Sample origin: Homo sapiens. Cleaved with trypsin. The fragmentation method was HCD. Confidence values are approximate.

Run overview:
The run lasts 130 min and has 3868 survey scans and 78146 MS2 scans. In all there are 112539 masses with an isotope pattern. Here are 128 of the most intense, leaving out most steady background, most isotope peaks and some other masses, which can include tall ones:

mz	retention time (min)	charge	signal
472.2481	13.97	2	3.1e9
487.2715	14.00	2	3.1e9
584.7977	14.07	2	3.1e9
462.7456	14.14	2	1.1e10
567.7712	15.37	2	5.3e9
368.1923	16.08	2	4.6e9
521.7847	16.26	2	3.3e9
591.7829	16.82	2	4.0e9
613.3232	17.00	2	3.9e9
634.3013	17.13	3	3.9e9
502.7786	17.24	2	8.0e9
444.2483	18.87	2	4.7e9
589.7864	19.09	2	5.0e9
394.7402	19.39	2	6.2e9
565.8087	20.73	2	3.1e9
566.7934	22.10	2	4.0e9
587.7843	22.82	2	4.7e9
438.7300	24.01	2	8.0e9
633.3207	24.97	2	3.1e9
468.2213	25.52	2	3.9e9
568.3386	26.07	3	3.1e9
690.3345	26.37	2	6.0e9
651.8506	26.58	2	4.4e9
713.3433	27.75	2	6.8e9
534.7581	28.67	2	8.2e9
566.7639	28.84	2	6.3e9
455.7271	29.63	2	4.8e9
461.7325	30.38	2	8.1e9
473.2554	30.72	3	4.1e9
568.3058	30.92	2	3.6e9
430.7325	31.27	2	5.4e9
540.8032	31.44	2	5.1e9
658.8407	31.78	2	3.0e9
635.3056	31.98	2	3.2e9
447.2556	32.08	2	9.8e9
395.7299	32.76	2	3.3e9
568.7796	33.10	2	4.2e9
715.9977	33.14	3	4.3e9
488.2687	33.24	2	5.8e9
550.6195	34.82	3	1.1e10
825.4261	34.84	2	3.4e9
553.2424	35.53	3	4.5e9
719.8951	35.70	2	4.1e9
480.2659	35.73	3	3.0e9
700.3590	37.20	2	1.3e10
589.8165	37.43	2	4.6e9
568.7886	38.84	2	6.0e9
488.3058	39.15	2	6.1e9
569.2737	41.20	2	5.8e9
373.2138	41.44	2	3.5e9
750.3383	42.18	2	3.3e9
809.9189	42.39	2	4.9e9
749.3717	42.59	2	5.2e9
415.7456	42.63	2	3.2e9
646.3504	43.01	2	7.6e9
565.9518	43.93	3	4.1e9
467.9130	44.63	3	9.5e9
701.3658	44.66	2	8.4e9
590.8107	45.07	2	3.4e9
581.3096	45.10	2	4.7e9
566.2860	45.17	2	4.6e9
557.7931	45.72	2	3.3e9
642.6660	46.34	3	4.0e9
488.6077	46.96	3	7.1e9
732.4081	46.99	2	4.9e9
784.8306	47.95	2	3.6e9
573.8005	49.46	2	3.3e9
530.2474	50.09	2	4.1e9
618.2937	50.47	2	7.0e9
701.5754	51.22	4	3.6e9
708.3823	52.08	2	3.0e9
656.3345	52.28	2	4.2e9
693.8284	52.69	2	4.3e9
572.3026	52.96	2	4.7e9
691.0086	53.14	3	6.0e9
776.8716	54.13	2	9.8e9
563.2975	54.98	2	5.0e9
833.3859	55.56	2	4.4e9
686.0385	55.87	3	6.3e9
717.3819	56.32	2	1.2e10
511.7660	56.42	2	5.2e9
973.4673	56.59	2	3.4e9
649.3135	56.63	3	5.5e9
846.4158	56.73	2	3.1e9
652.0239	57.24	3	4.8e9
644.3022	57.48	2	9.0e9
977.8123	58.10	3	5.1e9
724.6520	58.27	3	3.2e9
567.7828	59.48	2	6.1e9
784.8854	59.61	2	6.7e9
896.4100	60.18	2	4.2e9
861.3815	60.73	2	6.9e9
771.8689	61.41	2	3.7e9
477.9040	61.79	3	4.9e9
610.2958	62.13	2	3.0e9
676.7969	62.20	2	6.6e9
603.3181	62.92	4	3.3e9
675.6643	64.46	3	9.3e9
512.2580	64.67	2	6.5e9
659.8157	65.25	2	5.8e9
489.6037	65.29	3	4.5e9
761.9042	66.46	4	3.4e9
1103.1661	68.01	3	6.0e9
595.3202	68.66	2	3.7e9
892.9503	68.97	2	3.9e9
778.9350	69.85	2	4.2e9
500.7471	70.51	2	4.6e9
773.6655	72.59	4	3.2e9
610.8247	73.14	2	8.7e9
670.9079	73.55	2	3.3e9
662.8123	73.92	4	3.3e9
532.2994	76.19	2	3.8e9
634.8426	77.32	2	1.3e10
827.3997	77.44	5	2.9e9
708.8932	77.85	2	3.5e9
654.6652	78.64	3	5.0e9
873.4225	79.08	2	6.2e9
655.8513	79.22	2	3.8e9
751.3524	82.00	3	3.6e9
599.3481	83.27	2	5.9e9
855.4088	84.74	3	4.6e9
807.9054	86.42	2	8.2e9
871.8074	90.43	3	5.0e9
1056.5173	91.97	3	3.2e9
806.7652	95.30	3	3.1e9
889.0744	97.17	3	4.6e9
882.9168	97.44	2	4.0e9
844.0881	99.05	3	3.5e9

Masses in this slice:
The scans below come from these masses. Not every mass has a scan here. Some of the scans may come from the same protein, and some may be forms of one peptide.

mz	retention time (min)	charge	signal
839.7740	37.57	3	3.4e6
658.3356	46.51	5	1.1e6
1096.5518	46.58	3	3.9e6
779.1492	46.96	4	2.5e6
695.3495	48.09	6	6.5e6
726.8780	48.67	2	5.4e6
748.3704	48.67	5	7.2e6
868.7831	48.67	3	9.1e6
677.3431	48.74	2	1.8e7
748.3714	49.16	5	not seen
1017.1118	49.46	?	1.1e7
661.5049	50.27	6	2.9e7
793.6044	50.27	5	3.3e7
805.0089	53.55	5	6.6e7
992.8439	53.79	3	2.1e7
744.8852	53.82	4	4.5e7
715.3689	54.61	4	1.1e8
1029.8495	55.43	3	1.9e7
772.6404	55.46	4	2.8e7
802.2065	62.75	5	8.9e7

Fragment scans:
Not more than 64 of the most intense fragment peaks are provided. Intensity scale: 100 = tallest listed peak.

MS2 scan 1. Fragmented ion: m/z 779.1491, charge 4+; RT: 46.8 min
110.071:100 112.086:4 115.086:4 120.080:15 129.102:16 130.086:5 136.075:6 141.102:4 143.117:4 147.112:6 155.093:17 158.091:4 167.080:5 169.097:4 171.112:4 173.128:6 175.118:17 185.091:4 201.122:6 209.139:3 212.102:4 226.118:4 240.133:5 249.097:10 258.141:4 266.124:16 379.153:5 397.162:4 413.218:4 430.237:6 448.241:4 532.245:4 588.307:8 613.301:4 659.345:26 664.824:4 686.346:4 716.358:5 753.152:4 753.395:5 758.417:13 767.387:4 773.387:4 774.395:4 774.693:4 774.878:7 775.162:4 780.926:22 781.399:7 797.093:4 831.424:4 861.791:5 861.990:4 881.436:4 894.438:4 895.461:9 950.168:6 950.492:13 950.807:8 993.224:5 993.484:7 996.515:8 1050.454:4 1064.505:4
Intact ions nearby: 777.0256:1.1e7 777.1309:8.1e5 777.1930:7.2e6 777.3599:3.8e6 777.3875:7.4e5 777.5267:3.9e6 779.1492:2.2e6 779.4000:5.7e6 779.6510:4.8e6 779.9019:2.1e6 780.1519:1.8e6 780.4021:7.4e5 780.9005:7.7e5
Ranking: {"HQMLSEIRPQAIEQVQTQTHVASAPASR": "90%"}
Annotation: [(110.071, "immonium H"), (659.345, "y7"), (175.118, "y1"), (266.124, "b2"), (758.417, "y8"), (249.097, "b2-NH3"), (895.461, "y9"), (588.307, "y6"), (996.515, "y10"), (201.122, "internal LS"), (430.237, "y4"), (173.128, "internal LS-CO"), (950.168, "y26+++"), (379.153, "b3-H2O"), (240.133, "internal APA"), (171.112, "internal VA"), (831.424, "b14++"), (169.097, "internal AP"), (158.091, "y1-NH3"), (413.218, "y4-NH3"), (141.102, "internal AP-CO"), (143.117, "internal VA-CO"), (258.141, "internal VAS"), (226.118, "internal PQ"), (767.387, "b13++"), (448.241, "y9++"), (112.086, "immonium R-NH3"), (397.162, "b3")]

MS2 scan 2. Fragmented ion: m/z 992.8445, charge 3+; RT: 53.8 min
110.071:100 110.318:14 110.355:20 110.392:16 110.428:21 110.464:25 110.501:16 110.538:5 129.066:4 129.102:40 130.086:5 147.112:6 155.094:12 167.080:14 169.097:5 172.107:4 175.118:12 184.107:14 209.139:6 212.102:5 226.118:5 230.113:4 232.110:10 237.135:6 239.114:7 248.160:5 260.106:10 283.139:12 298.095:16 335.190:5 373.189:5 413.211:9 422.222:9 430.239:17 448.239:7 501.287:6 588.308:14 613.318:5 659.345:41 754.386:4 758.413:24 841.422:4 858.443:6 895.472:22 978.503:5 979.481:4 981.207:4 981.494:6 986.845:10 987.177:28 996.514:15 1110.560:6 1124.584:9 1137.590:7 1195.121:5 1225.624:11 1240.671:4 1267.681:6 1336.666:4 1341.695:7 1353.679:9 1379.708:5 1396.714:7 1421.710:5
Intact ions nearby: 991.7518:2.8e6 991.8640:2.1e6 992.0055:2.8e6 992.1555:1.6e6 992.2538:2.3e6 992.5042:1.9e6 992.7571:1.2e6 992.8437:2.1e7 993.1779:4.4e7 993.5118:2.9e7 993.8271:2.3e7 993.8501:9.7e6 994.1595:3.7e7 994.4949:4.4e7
Relative to scan 1, the neutral mass is about 137.06 Da lighter. Shared peaks include scan 1's y1, y4, y6, y7, y8, y9, y9++ and y10. Shifted by that mass: scan 1's b3 to 260.106 (b2 here).
Ranking: {"QMLSEIRPQAIEQVQTQTHVASAPASR": "99%"}
Annotation: [(110.071, "immonium H"), (659.345, "y7"), (987.177, "p-NH3+++"), (758.413, "y8"), (895.472, "y9"), (430.239, "y4"), (996.514, "y10"), (588.308, "y6"), (175.118, "y1"), (1225.624, "y12"), (232.110, "a2"), (260.106, "b2"), (986.845, "p-H2O+++"), (1353.679, "y13"), (413.211, "y4-NH3"), (1124.584, "y11"), (1396.714, "b12"), (239.114, "internal TH"), (448.239, "y9++"), (858.443, "b7"), (237.135, "internal HV"), (209.139, "internal HV-CO"), (1267.681, "b11"), (212.102, "internal QT-H2O"), (613.318, "y12++"), (978.503, "y10-H2O"), (373.189, "b3"), (169.097, "internal AP"), (226.118, "internal PQ"), (1195.121, "b21++"), (1336.666, "y13-NH3"), (230.113, "internal QT"), (841.422, "b7-NH3"), (754.386, "b13-NH3++")]

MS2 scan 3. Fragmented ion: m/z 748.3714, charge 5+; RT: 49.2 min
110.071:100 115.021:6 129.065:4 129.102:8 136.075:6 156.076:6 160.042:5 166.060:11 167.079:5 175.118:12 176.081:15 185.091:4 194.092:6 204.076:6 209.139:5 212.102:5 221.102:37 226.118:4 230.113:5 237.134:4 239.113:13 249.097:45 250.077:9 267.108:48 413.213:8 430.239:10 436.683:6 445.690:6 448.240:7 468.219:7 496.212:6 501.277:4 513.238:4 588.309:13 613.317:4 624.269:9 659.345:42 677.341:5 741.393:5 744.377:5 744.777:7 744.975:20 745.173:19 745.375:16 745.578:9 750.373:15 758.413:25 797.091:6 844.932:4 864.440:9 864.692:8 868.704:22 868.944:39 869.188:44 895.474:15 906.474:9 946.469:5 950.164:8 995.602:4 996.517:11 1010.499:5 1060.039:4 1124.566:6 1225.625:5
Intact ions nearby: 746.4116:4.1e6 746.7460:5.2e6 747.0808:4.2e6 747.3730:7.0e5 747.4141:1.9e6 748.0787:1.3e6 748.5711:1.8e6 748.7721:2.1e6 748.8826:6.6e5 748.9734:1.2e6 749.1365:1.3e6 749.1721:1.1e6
Against scan 1, this peptide measures about 624.25 Da heavier. Recurring here: scan 1's y4, y6, y7, y8, y9, y9++, y10 and y26+++.
Ranking: {"EHPSSSHQMLSEIRPQAIEQVQTQTHVASAPASR": "90%"}
Annotation: [(110.071, "immonium H"), (267.108, "b2"), (249.097, "b2-H2O"), (659.345, "y7"), (758.413, "y8"), (895.474, "y9"), (588.309, "y6"), (239.113, "a2"), (175.118, "y1"), (996.517, "y10"), (430.239, "y4"), (906.474, "y25+++"), (624.269, "internal PSSSHQ"), (413.213, "y4-NH3"), (950.164, "y26+++"), (448.240, "y9++"), (468.219, "internal TQTH"), (496.212, "internal PSSSH"), (445.690, "b8++"), (436.683, "b8-H2O++"), (167.079, "internal PS-H2O"), (209.139, "internal HV-CO"), (677.341, "y13++"), (741.393, "y8-NH3"), (1225.625, "y12"), (212.102, "internal QT-H2O"), (230.113, "internal QT"), (185.091, "internal PS"), (501.277, "y5"), (1060.039, "y20++"), (237.134, "internal HV"), (226.118, "internal PQ"), (613.317, "y12++")]

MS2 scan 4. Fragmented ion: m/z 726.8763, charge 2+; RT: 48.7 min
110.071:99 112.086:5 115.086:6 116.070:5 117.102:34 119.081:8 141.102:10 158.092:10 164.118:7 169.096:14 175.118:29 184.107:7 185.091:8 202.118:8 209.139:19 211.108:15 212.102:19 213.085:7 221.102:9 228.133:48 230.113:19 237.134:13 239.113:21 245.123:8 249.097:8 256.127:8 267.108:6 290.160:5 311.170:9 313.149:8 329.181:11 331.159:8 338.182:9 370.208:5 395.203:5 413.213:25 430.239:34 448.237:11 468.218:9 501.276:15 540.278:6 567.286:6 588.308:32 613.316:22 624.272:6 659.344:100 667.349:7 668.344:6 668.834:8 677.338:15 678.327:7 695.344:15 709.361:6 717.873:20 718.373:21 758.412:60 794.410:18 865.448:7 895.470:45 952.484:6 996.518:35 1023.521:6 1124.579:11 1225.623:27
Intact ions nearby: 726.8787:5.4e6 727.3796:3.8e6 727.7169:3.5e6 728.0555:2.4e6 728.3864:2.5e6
Compared with scan 2, this peptide measures about 1523.77 Da lighter. The peaks in common include scan 2's y7, y8, y9, y9++, y10, y11, y12 and y12++.
Ranking: {"VQTQTHVASAPASR": "99%"}
Annotation: [(659.344, "y7"), (110.071, "immonium H"), (758.412, "y8"), (228.133, "b2"), (895.470, "y9"), (996.518, "y10"), (430.239, "y4"), (588.308, "y6"), (175.118, "y1"), (1225.623, "y12"), (413.213, "y4-NH3"), (613.316, "y12++"), (239.113, "internal TH"), (718.373, "p-H2O++ 13C"), (717.873, "p-H2O++"), (209.139, "internal HV-CO"), (212.102, "internal QT-H2O"), (230.113, "internal QT"), (794.410, "b7"), (211.108, "b2-NH3"), (695.344, "b6"), (501.276, "y5"), (677.338, "y13++"), (169.096, "internal AP"), (237.134, "internal HV"), (448.237, "y9++"), (329.181, "b3"), (1124.579, "y11"), (141.102, "internal AP-CO"), (158.092, "y1-NH3"), (311.170, "b3-H2O"), (338.182, "internal THV"), (221.102, "internal TH-H2O"), (468.218, "internal TQTH"), (245.123, "y2-NH3"), (202.118, "internal QT-CO"), (256.127, "internal SAP"), (668.834, "y13-NH3++"), (313.149, "internal TQT-H2O"), (331.159, "internal TQT"), (865.448, "b8"), (667.349, "a6"), (1023.521, "b10"), (668.344, "y13-H2O++"), (952.484, "b9"), (540.278, "b5-H2O"), (112.086, "immonium R-NH3"), (395.203, "internal HVAS")]

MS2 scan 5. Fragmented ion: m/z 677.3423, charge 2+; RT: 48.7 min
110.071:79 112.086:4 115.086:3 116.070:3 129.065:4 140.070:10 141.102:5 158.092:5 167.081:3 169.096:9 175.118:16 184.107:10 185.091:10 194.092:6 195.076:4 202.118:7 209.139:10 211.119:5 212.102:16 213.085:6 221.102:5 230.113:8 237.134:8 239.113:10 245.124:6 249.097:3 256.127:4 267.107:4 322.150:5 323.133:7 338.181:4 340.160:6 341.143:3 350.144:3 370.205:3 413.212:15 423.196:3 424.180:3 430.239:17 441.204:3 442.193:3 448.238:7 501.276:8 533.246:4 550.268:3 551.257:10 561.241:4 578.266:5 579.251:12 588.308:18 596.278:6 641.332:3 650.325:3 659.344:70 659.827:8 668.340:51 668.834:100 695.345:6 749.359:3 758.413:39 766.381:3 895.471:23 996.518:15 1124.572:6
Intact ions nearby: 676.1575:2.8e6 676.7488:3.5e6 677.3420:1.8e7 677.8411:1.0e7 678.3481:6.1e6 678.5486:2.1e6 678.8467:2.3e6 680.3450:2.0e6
Relative to scan 4, the neutral mass is about 99.07 Da lighter. Shared peaks include that scan's y5, y6, y7, y8, y9, y9++, y10 and y11. Moved by the same mass: that scan's b3 to 230.113 (b2 here), b6 to 596.278 (b5 here), b7 to 695.345 (b6 here), b8 to 766.381 (b7 here).
Ranking: {"QTQTHVASAPASR": "99%"}
Annotation: [(668.834, "p-NH3++"), (110.071, "immonium H"), (659.344, "y7"), (668.340, "p-H2O++"), (758.413, "y8"), (895.471, "y9"), (588.308, "y6"), (430.239, "y4"), (212.102, "b2-H2O"), (175.118, "y1"), (413.212, "y4-NH3"), (996.518, "y10"), (579.251, "b5-NH3"), (209.139, "internal HV-CO"), (239.113, "internal TH"), (169.096, "internal AP"), (501.276, "y5"), (230.113, "b2"), (237.134, "internal HV"), (448.238, "y9++"), (202.118, "a2"), (245.124, "y2-NH3"), (695.345, "b6"), (596.278, "b5"), (1124.572, "y11"), (340.160, "b3-H2O"), (213.085, "b2-NH3"), (158.092, "y1-NH3"), (578.266, "b5-H2O"), (141.102, "internal AP-CO"), (221.102, "internal TH-H2O"), (211.119, "internal TH-CO"), (338.181, "internal THV"), (256.127, "internal SAP"), (112.086, "immonium R-NH3"), (441.204, "b4-H2O"), (442.193, "b4-NH3"), (749.359, "b7-NH3"), (641.332, "y7-H2O"), (341.143, "b3-NH3"), (766.381, "b7")]

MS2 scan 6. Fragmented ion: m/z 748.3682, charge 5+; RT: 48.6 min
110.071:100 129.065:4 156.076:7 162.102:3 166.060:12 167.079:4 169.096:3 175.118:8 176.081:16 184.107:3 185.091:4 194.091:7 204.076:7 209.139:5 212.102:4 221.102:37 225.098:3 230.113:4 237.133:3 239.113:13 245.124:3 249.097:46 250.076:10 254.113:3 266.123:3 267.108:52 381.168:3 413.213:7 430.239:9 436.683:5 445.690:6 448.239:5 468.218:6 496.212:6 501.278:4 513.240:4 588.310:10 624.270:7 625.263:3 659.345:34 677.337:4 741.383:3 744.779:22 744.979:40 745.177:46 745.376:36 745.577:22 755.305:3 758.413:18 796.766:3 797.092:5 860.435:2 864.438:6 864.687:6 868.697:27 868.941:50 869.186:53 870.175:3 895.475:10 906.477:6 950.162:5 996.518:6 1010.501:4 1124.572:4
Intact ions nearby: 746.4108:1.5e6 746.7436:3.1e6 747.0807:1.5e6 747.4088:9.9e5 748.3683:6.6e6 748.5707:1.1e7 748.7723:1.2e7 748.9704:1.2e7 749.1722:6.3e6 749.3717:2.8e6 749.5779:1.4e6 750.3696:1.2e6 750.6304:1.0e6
The same precursor as scan 3. Shared peaks include that scan's y7, y8, y9, y9++, y10, y13++, y25+++ and y26+++.
Ranking: {"EHPSSSHQMLSEIRPQAIEQVQTQTHVASAPASR": "90%"}
Annotation: [(110.071, "immonium H"), (267.108, "b2"), (249.097, "b2-H2O"), (745.177, "p-H2O^5 13C2"), (744.979, "p-H2O^5 13C"), (745.376, "p-H2O^5 13C3"), (659.345, "y7"), (744.779, "p-H2O^5"), (758.413, "y8"), (239.113, "a2"), (588.310, "y6"), (895.475, "y9"), (430.239, "y4"), (175.118, "y1"), (624.270, "internal PSSSHQ"), (413.213, "y4-NH3"), (468.218, "internal TQTH"), (445.690, "b8++"), (996.518, "y10"), (906.477, "y25+++"), (496.212, "internal PSSSH"), (950.162, "y26+++"), (436.683, "b8-H2O++"), (448.239, "y9++"), (209.139, "internal HV-CO"), (212.102, "internal QT-H2O"), (677.337, "y13++"), (185.091, "internal PS"), (230.113, "internal QT"), (501.278, "y5"), (1124.572, "y11"), (237.133, "internal HV"), (796.766, "y22+++"), (169.096, "internal AP"), (266.123, "internal HQ"), (225.098, "internal SH"), (245.124, "y2-NH3"), (625.263, "b6"), (741.383, "y8-NH3")]

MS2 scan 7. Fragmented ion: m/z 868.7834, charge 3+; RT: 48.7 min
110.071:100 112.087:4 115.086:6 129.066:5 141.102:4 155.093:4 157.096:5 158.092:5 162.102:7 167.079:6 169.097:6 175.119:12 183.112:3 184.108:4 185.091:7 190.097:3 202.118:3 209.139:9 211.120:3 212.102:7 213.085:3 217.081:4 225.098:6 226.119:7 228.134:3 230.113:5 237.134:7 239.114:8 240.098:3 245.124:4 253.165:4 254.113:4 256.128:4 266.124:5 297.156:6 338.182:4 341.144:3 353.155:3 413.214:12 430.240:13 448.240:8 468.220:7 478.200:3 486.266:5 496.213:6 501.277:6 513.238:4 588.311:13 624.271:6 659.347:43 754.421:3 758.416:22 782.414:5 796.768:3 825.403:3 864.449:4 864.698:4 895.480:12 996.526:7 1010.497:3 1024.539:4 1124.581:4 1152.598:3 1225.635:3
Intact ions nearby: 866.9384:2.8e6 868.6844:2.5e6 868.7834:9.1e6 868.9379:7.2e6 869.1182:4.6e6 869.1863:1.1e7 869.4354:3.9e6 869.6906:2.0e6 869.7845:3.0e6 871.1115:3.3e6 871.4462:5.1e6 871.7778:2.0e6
Against scan 2, this peptide measures about 372.18 Da lighter. Shared peaks include that scan's y6, y7, y8, y9, y9++, y10, y11 and y12. Shifted by that mass: scan 2's b7 to 486.266 (b4 here), b12 to 1024.539 (b9 here).
Ranking: {"SEIRPQAIEQVQTQTHVASAPASR": "99%"}
Annotation: [(110.071, "immonium H"), (659.347, "y7"), (758.416, "y8"), (588.311, "y6"), (430.240, "y4"), (175.119, "y1"), (895.480, "y9"), (413.214, "y4-NH3"), (209.139, "internal HV-CO"), (239.114, "internal TH"), (448.240, "y9++"), (468.220, "internal TQTH"), (226.119, "internal PQ"), (996.526, "y10"), (237.134, "internal HV"), (212.102, "internal QT-H2O"), (297.156, "internal PQA"), (501.277, "y5"), (169.097, "internal AP"), (230.113, "internal QT"), (782.414, "b7"), (486.266, "b4"), (158.092, "y1-NH3"), (217.081, "b2"), (141.102, "internal AP-CO"), (245.124, "y2-NH3"), (112.087, "immonium R-NH3"), (1124.581, "y11"), (338.182, "internal THV"), (1024.539, "b9"), (256.128, "internal SAP"), (211.120, "internal TH-CO"), (754.421, "a7"), (202.118, "internal QT-CO"), (228.134, "internal QV"), (1152.598, "b10"), (1225.635, "y12")]

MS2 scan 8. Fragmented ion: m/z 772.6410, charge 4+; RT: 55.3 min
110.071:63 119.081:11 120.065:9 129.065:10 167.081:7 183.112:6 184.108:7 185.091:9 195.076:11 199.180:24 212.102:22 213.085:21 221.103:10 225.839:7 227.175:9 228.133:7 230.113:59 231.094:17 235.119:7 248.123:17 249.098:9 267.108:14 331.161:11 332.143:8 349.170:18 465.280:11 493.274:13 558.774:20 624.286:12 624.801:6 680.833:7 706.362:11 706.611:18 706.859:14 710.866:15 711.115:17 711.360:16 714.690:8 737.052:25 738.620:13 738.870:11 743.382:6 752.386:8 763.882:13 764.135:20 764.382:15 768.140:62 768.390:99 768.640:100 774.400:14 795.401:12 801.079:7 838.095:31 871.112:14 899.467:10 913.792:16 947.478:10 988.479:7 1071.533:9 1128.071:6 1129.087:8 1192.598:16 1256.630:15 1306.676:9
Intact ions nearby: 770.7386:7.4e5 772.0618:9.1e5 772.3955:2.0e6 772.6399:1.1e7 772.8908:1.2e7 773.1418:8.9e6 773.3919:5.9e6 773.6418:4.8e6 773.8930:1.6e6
Ranking: {"LIEHPSSSHQMLSEIRPQAIEQVQTQT": "99%"}
Annotation: [(768.640, "p-NH3++++ 13C"), (768.390, "p-NH3++++"), (110.071, "immonium H"), (768.140, "p-H2O++++"), (230.113, "y2-H2O"), (838.095, "b22+++"), (199.180, "a2"), (558.774, "b10++"), (349.170, "y3"), (231.094, "y2-NH3"), (248.123, "y2"), (1192.598, "b21++"), (913.792, "b24+++"), (1256.630, "b22++"), (764.382, "b7"), (267.108, "internal EH"), (871.112, "b23+++"), (493.274, "b4"), (624.286, "b11++"), (795.401, "b21+++"), (331.161, "y3-H2O"), (465.280, "a4"), (947.478, "b25+++"), (227.175, "b2"), (120.065, "y1"), (185.091, "internal PS"), (249.098, "internal EH-H2O"), (1071.533, "b19++"), (332.143, "y3-NH3"), (714.690, "b19+++"), (752.386, "b20+++"), (235.119, "internal HP"), (228.133, "internal QV"), (680.833, "b12++"), (988.479, "b9"), (167.081, "internal PS-H2O"), (1128.071, "b20++")]

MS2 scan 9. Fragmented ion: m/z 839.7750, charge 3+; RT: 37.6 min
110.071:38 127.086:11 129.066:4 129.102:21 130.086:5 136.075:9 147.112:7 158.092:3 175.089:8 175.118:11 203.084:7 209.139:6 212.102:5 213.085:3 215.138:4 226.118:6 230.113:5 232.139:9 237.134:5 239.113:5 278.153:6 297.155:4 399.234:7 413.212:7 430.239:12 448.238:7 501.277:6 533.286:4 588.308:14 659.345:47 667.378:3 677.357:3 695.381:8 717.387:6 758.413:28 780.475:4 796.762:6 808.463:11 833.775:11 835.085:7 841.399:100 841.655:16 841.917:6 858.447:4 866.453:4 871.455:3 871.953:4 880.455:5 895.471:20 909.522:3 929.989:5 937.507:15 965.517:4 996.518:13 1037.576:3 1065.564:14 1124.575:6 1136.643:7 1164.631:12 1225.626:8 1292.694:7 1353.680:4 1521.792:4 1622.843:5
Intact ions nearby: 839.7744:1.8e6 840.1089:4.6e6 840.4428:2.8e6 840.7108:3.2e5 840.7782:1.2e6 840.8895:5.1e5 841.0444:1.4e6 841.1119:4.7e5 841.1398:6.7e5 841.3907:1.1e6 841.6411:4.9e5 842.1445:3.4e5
Relative to scan 7, the neutral mass is about 87.03 Da lighter. The peaks in common include scan 7's y6, y7, y8, y9, y9++, y10, y11 and y12. Shifted by that mass: that scan's b4 to 399.234 (b3 here), b7 to 695.381 (b6 here), b9 to 937.507 (b8 here), b10 to 1065.564 (b9 here).
Ranking: {"EIRPQAIEQVQTQTHVASAPASR": "99%"}
Annotation: [(659.345, "y7"), (110.071, "immonium H"), (758.413, "y8"), (895.471, "y9"), (937.507, "b8"), (588.308, "y6"), (1065.564, "b9"), (996.518, "y10"), (1164.631, "b10"), (430.239, "y4"), (833.775, "p-H2O+++"), (175.118, "y1"), (808.463, "b7"), (1225.626, "y12"), (695.381, "b6"), (1136.643, "a10"), (1292.694, "b11"), (413.212, "y4-NH3"), (448.238, "y9++"), (399.234, "b3"), (226.118, "internal PQ"), (1124.575, "y11"), (796.762, "y22+++"), (501.277, "y5"), (209.139, "internal HV-CO"), (880.455, "b15++"), (929.989, "b16++"), (1622.843, "b14"), (239.113, "internal TH"), (230.113, "internal QT"), (212.102, "internal QT-H2O"), (237.134, "internal HV"), (1353.680, "y13"), (871.953, "b15-H2O++ 13C"), (533.286, "b9++"), (215.138, "a2"), (1521.792, "b13"), (780.475, "a7"), (297.155, "internal PQA"), (871.455, "b15-H2O++"), (158.092, "y1-NH3"), (1037.576, "a9")]

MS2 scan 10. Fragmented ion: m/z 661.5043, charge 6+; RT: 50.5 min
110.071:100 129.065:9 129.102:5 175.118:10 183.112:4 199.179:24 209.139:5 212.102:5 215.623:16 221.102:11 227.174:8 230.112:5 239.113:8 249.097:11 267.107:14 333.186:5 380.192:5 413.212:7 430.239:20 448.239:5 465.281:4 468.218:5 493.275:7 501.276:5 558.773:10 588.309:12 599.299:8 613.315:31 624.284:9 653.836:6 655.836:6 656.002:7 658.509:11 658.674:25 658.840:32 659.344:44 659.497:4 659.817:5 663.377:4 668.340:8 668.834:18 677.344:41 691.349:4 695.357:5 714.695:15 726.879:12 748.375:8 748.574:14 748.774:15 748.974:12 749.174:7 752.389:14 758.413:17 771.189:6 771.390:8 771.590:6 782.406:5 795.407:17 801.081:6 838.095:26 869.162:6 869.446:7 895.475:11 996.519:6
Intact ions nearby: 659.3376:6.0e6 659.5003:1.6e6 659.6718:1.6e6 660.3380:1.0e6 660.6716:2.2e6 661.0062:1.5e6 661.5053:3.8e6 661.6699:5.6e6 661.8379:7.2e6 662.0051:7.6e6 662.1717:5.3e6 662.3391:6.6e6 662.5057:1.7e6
Relative to scan 3, the neutral mass is about 226.16 Da heavier. Shared peaks include that scan's y6, y7, y8, y9, y9++, y10, y12++ and y13++. Shifted by that mass, divided by the ion's charge: that scan's b2 to 493.275 (b4 here), b8++ to 558.773 (b10++ here).
Ranking: {"LIEHPSSSHQMLSEIRPQAIEQVQTQTHVASAPASR": "99%"}
Annotation: [(110.071, "immonium H"), (659.344, "y7"), (677.344, "y13++"), (658.840, "p-NH3^6 13C"), (613.315, "y12++"), (838.095, "b22+++"), (658.674, "p-NH3^6"), (199.179, "a2"), (430.239, "y4"), (668.834, "y13-NH3++"), (758.413, "y8"), (795.407, "b21+++"), (215.623, "y4++"), (714.695, "b19+++"), (752.389, "b20+++"), (267.107, "internal EH"), (588.309, "y6"), (726.879, "y14++"), (658.509, "p-H2O^6"), (895.475, "y9"), (221.102, "internal TH-H2O"), (249.097, "internal EH-H2O"), (175.118, "y1"), (558.773, "b10++"), (668.340, "y13-H2O++"), (239.113, "internal TH"), (227.174, "b2"), (413.212, "y4-NH3"), (493.275, "b4"), (996.519, "y10"), (212.102, "internal QT-H2O"), (468.218, "internal TQTH"), (448.239, "y9++"), (333.186, "y3"), (501.276, "y5"), (380.192, "internal IEH"), (230.112, "internal QT"), (465.281, "a4")]

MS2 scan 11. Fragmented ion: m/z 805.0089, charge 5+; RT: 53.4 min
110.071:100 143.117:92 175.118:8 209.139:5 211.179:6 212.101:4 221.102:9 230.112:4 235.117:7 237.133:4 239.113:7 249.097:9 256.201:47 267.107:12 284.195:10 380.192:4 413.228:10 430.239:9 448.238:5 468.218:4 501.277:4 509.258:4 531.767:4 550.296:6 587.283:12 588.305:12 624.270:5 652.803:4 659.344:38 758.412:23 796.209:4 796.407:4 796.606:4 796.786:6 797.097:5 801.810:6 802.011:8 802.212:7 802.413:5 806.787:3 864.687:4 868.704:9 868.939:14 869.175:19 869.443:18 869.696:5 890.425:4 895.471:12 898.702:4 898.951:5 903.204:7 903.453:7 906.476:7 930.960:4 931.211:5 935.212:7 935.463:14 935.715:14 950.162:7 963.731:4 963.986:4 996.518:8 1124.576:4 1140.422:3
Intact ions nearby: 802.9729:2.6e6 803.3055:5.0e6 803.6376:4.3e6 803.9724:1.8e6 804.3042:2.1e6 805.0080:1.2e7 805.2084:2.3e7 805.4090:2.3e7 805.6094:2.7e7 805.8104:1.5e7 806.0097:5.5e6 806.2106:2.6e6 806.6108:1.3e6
Ranking: {"[Carbamidomethyl]-LIEHPSSSHQMLSEIRPQAIEQVQTQTHVASAPASR": "30%", "another sequence or form": "70%"}
Annotation: [(110.071, "immonium H"), (143.117, "a1"), (256.201, "a2"), (659.344, "y7"), (758.412, "y8"), (895.471, "y9"), (588.305, "y6"), (587.283, "b10++"), (267.107, "internal EH"), (284.195, "b2"), (430.239, "y4"), (249.097, "internal EH-H2O"), (221.102, "internal TH-H2O"), (175.118, "y1"), (996.518, "y10"), (950.162, "y26+++"), (235.117, "internal HP"), (239.113, "internal TH"), (906.476, "y25+++"), (903.453, "y17-NH3++"), (550.296, "b4"), (209.139, "internal HV-CO"), (448.238, "y9++"), (624.270, "internal PSSSHQ"), (652.803, "b11++"), (380.192, "internal IEH"), (501.277, "y5"), (1124.576, "y11"), (890.425, "b8-H2O"), (468.218, "internal TQTH"), (212.101, "internal QT-H2O"), (230.112, "internal QT"), (237.133, "internal HV")]

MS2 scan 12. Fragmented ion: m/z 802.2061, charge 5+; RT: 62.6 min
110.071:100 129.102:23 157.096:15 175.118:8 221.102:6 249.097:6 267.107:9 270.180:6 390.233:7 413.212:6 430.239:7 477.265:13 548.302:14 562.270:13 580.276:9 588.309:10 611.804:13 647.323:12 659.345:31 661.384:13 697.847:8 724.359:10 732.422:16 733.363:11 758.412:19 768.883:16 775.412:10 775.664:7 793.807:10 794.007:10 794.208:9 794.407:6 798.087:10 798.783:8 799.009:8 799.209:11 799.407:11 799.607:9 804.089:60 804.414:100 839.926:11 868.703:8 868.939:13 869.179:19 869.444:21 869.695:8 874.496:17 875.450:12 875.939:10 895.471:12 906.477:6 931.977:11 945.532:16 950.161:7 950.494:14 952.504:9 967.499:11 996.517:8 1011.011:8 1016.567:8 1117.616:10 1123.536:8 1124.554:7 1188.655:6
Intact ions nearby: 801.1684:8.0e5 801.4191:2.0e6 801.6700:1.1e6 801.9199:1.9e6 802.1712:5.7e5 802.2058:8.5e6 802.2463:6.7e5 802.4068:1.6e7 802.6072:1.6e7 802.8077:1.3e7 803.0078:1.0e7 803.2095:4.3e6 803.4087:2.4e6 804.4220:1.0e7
Ranking: {"[Carbamyl]-LIEHPSSSHQMLSEIRPQAIEQVQTQTHVASAPASR": "40%", "another sequence or form": "60%"}
Annotation: [(110.071, "immonium H"), (659.345, "y7"), (129.102, "a1"), (758.412, "y8"), (157.096, "b1"), (950.494, "y26+++ 13C"), (895.471, "y9"), (588.309, "y6"), (580.276, "b10++"), (175.118, "y1"), (996.517, "y10"), (430.239, "y4"), (950.161, "y26+++"), (906.477, "y25+++"), (413.212, "y4-NH3"), (270.180, "b2")]

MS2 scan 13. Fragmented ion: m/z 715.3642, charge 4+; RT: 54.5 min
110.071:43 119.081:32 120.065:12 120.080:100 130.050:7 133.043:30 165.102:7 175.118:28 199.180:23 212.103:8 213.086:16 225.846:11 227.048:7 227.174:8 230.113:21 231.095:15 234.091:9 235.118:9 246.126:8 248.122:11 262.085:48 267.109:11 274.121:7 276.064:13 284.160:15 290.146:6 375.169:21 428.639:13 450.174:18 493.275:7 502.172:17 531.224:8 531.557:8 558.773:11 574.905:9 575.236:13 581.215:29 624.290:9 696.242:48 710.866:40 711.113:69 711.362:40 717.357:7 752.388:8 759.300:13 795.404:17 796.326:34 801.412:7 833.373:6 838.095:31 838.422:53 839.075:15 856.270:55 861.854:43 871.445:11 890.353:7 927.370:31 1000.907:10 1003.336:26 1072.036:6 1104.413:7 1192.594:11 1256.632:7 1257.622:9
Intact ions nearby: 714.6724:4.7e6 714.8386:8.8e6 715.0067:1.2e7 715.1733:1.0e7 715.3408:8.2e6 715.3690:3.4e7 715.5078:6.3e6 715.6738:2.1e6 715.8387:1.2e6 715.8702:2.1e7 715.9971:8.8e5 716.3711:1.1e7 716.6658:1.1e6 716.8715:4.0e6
Relative to scan 8, this peptide measures about 229.11 Da lighter. The peaks in common include scan 8's b11++, b20+++, b21++, b21+++, b22++, b22+++, y1 and y2.
Ranking: {"LIEHPSSSHQMLSEIRPQAIEQVQT": "90%"}
Annotation: [(711.113, "p-NH3++++"), (838.422, "b22+++ 13C"), (110.071, "immonium H"), (711.362, "p-NH3++++ 13C"), (710.866, "p-H2O++++"), (838.095, "b22+++"), (199.180, "a2"), (230.113, "y2-H2O"), (795.404, "b21+++"), (231.095, "y2-NH3"), (120.065, "y1"), (1192.594, "b21++"), (558.773, "b10++"), (248.122, "y2"), (624.290, "b11++"), (227.174, "b2"), (752.388, "b20+++"), (1256.632, "b22++"), (493.275, "b4")]

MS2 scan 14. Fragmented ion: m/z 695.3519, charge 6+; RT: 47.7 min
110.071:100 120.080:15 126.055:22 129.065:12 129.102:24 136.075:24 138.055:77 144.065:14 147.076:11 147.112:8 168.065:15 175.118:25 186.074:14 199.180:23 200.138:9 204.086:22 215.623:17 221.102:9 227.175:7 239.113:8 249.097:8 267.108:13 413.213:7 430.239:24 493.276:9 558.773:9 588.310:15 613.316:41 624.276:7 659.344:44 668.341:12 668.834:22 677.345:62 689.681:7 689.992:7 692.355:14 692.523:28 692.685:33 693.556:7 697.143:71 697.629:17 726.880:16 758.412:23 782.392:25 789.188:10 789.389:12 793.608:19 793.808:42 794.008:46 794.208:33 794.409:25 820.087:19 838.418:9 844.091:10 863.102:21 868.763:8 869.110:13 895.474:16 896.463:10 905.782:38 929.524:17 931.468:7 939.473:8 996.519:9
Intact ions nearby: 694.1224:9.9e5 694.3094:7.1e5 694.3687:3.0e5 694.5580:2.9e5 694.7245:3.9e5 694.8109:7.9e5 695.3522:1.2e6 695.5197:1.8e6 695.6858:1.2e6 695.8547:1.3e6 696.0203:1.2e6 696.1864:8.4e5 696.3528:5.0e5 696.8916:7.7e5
Ranking: no peptide assigned

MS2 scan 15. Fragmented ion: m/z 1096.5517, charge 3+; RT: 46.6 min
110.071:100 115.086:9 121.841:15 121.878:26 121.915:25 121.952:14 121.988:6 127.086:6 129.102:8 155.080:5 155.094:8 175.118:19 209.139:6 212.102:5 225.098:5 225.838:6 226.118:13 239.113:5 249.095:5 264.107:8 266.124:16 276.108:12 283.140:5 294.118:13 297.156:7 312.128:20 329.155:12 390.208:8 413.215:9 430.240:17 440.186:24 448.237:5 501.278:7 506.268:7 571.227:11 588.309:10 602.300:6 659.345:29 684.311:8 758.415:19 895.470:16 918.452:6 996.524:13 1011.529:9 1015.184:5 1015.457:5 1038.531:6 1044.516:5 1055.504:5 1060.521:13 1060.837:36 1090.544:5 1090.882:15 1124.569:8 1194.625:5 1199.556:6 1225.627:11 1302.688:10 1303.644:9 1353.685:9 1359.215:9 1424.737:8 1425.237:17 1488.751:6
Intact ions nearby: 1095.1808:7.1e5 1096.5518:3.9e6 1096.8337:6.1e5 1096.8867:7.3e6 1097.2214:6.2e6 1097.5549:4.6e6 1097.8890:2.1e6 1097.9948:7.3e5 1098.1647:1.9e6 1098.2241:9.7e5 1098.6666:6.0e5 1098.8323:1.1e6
Against scan 1, this peptide measures about 174.07 Da heavier. Shared peaks include scan 1's y1, y4, y6, y7, y8, y9, y9++ and y10. Shifted by that mass, divided by the ion's charge: that scan's b2 to 440.186 (b4 here), b3 to 571.227 (b5 here), b14++ to 918.452 (b16++ here).
Ranking: {"SSHQMLSEIRPQAIEQVQTQTHVASAPASR": "99%"}
Annotation: [(110.071, "immonium H"), (659.345, "y7"), (440.186, "b4"), (312.128, "b3"), (758.415, "y8"), (175.118, "y1"), (1425.237, "y26++ 13C"), (430.240, "y4"), (895.470, "y9"), (266.124, "internal HQ"), (1090.882, "p-NH3+++"), (226.118, "internal PQ"), (294.118, "b3-H2O"), (996.524, "y10"), (571.227, "b5"), (1225.627, "y12"), (588.309, "y6"), (1302.688, "y24++"), (1359.215, "y25++"), (1353.685, "y13"), (1011.529, "y19++"), (413.215, "y4-NH3"), (1424.737, "y26++"), (1124.569, "y11"), (684.311, "b6"), (501.278, "y5"), (297.156, "internal PQA"), (1488.751, "y27++"), (918.452, "b16++"), (1038.531, "y28+++"), (1090.544, "p-H2O+++"), (239.113, "internal TH"), (448.237, "y9++"), (1194.625, "y22++"), (225.098, "internal SH")]

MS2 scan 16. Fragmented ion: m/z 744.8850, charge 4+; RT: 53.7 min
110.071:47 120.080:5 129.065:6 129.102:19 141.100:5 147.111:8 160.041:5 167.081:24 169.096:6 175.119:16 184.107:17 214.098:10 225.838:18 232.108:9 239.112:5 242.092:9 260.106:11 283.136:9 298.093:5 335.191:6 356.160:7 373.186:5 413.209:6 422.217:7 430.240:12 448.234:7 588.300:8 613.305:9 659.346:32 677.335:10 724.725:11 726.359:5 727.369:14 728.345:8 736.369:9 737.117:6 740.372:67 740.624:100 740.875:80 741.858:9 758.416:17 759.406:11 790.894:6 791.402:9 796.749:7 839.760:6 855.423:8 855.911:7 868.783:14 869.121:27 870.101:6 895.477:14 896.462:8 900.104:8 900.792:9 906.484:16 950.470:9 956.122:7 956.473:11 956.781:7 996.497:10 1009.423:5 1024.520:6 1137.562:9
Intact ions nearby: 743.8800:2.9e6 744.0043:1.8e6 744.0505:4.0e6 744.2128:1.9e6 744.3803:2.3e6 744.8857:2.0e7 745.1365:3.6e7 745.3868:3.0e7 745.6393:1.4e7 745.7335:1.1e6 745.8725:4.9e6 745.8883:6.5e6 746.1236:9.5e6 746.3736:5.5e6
The same neutral mass as scan 2, at another charge and at about the same time. Recurring here: that scan's y4, y6, y7, y8, y9, y9++, y10 and y12++.
Ranking: {"QMLSEIRPQAIEQVQTQTHVASAPASR": "90%"}
Annotation: [(740.624, "p-NH3++++"), (740.875, "p-NH3++++ 13C"), (740.372, "b19+++"), (110.071, "immonium H"), (659.346, "y7"), (869.121, "y24+++ 13C"), (758.416, "y8"), (175.119, "y1"), (906.484, "y25+++"), (868.783, "y24+++"), (895.477, "y9"), (430.240, "y4"), (260.106, "b2"), (996.497, "y10"), (677.335, "y13++"), (1137.562, "b10-NH3"), (232.108, "a2"), (613.305, "y12++"), (242.092, "b2-H2O"), (791.402, "y15++ 13C"), (855.423, "y16++"), (588.300, "y6"), (448.234, "y9++"), (356.160, "b3-NH3"), (796.749, "y22+++"), (169.096, "internal AP"), (839.760, "y23+++"), (413.209, "y4-NH3"), (790.894, "y15++"), (141.100, "internal AP-CO"), (373.186, "b3"), (239.112, "internal TH")]

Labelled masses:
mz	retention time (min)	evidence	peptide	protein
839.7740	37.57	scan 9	EIRPQAIEQVQTQTHVASAPASR	ARID2
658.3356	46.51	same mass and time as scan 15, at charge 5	SSHQMLSEIRPQAIEQVQTQTHVASAPASR	ARID2
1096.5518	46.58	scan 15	SSHQMLSEIRPQAIEQVQTQTHVASAPASR	ARID2
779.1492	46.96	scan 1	HQMLSEIRPQAIEQVQTQTHVASAPASR	ARID2
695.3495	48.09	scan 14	no label	-
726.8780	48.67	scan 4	VQTQTHVASAPASR	ARID2
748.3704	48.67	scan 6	EHPSSSHQMLSEIRPQAIEQVQTQTHVASAPASR	ARID2
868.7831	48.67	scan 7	SEIRPQAIEQVQTQTHVASAPASR	ARID2
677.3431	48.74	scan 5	QTQTHVASAPASR	ARID2
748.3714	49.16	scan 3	EHPSSSHQMLSEIRPQAIEQVQTQTHVASAPASR	ARID2
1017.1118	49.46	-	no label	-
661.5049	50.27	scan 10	LIEHPSSSHQMLSEIRPQAIEQVQTQTHVASAPASR	ARID2
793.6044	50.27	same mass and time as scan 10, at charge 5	LIEHPSSSHQMLSEIRPQAIEQVQTQTHVASAPASR	ARID2
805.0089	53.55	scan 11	[Carbamidomethyl]-LIEHPSSSHQMLSEIRPQAIEQVQTQTHVASAPASR (only a guess)	ARID2, if the peptide is right
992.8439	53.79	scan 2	QMLSEIRPQAIEQVQTQTHVASAPASR	ARID2
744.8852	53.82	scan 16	QMLSEIRPQAIEQVQTQTHVASAPASR	ARID2
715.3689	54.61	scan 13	LIEHPSSSHQMLSEIRPQAIEQVQT	ARID2
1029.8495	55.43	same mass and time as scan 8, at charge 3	LIEHPSSSHQMLSEIRPQAIEQVQTQT	ARID2
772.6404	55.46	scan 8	LIEHPSSSHQMLSEIRPQAIEQVQTQT	ARID2
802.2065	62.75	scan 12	[Carbamyl]-LIEHPSSSHQMLSEIRPQAIEQVQTQTHVASAPASR (only a guess)	ARID2, if the peptide is right

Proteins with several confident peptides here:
- Scans 1, 2, 3, 4, 5, 6, 7, 8, 9, 10, 13, 15 and 16: 11 peptides of AT-rich interactive domain-containing protein 2 (ARID2, Q68CP9). These scans cover residues 467-502 of its 1835 residues. Scans 11 and 12 may belong here too.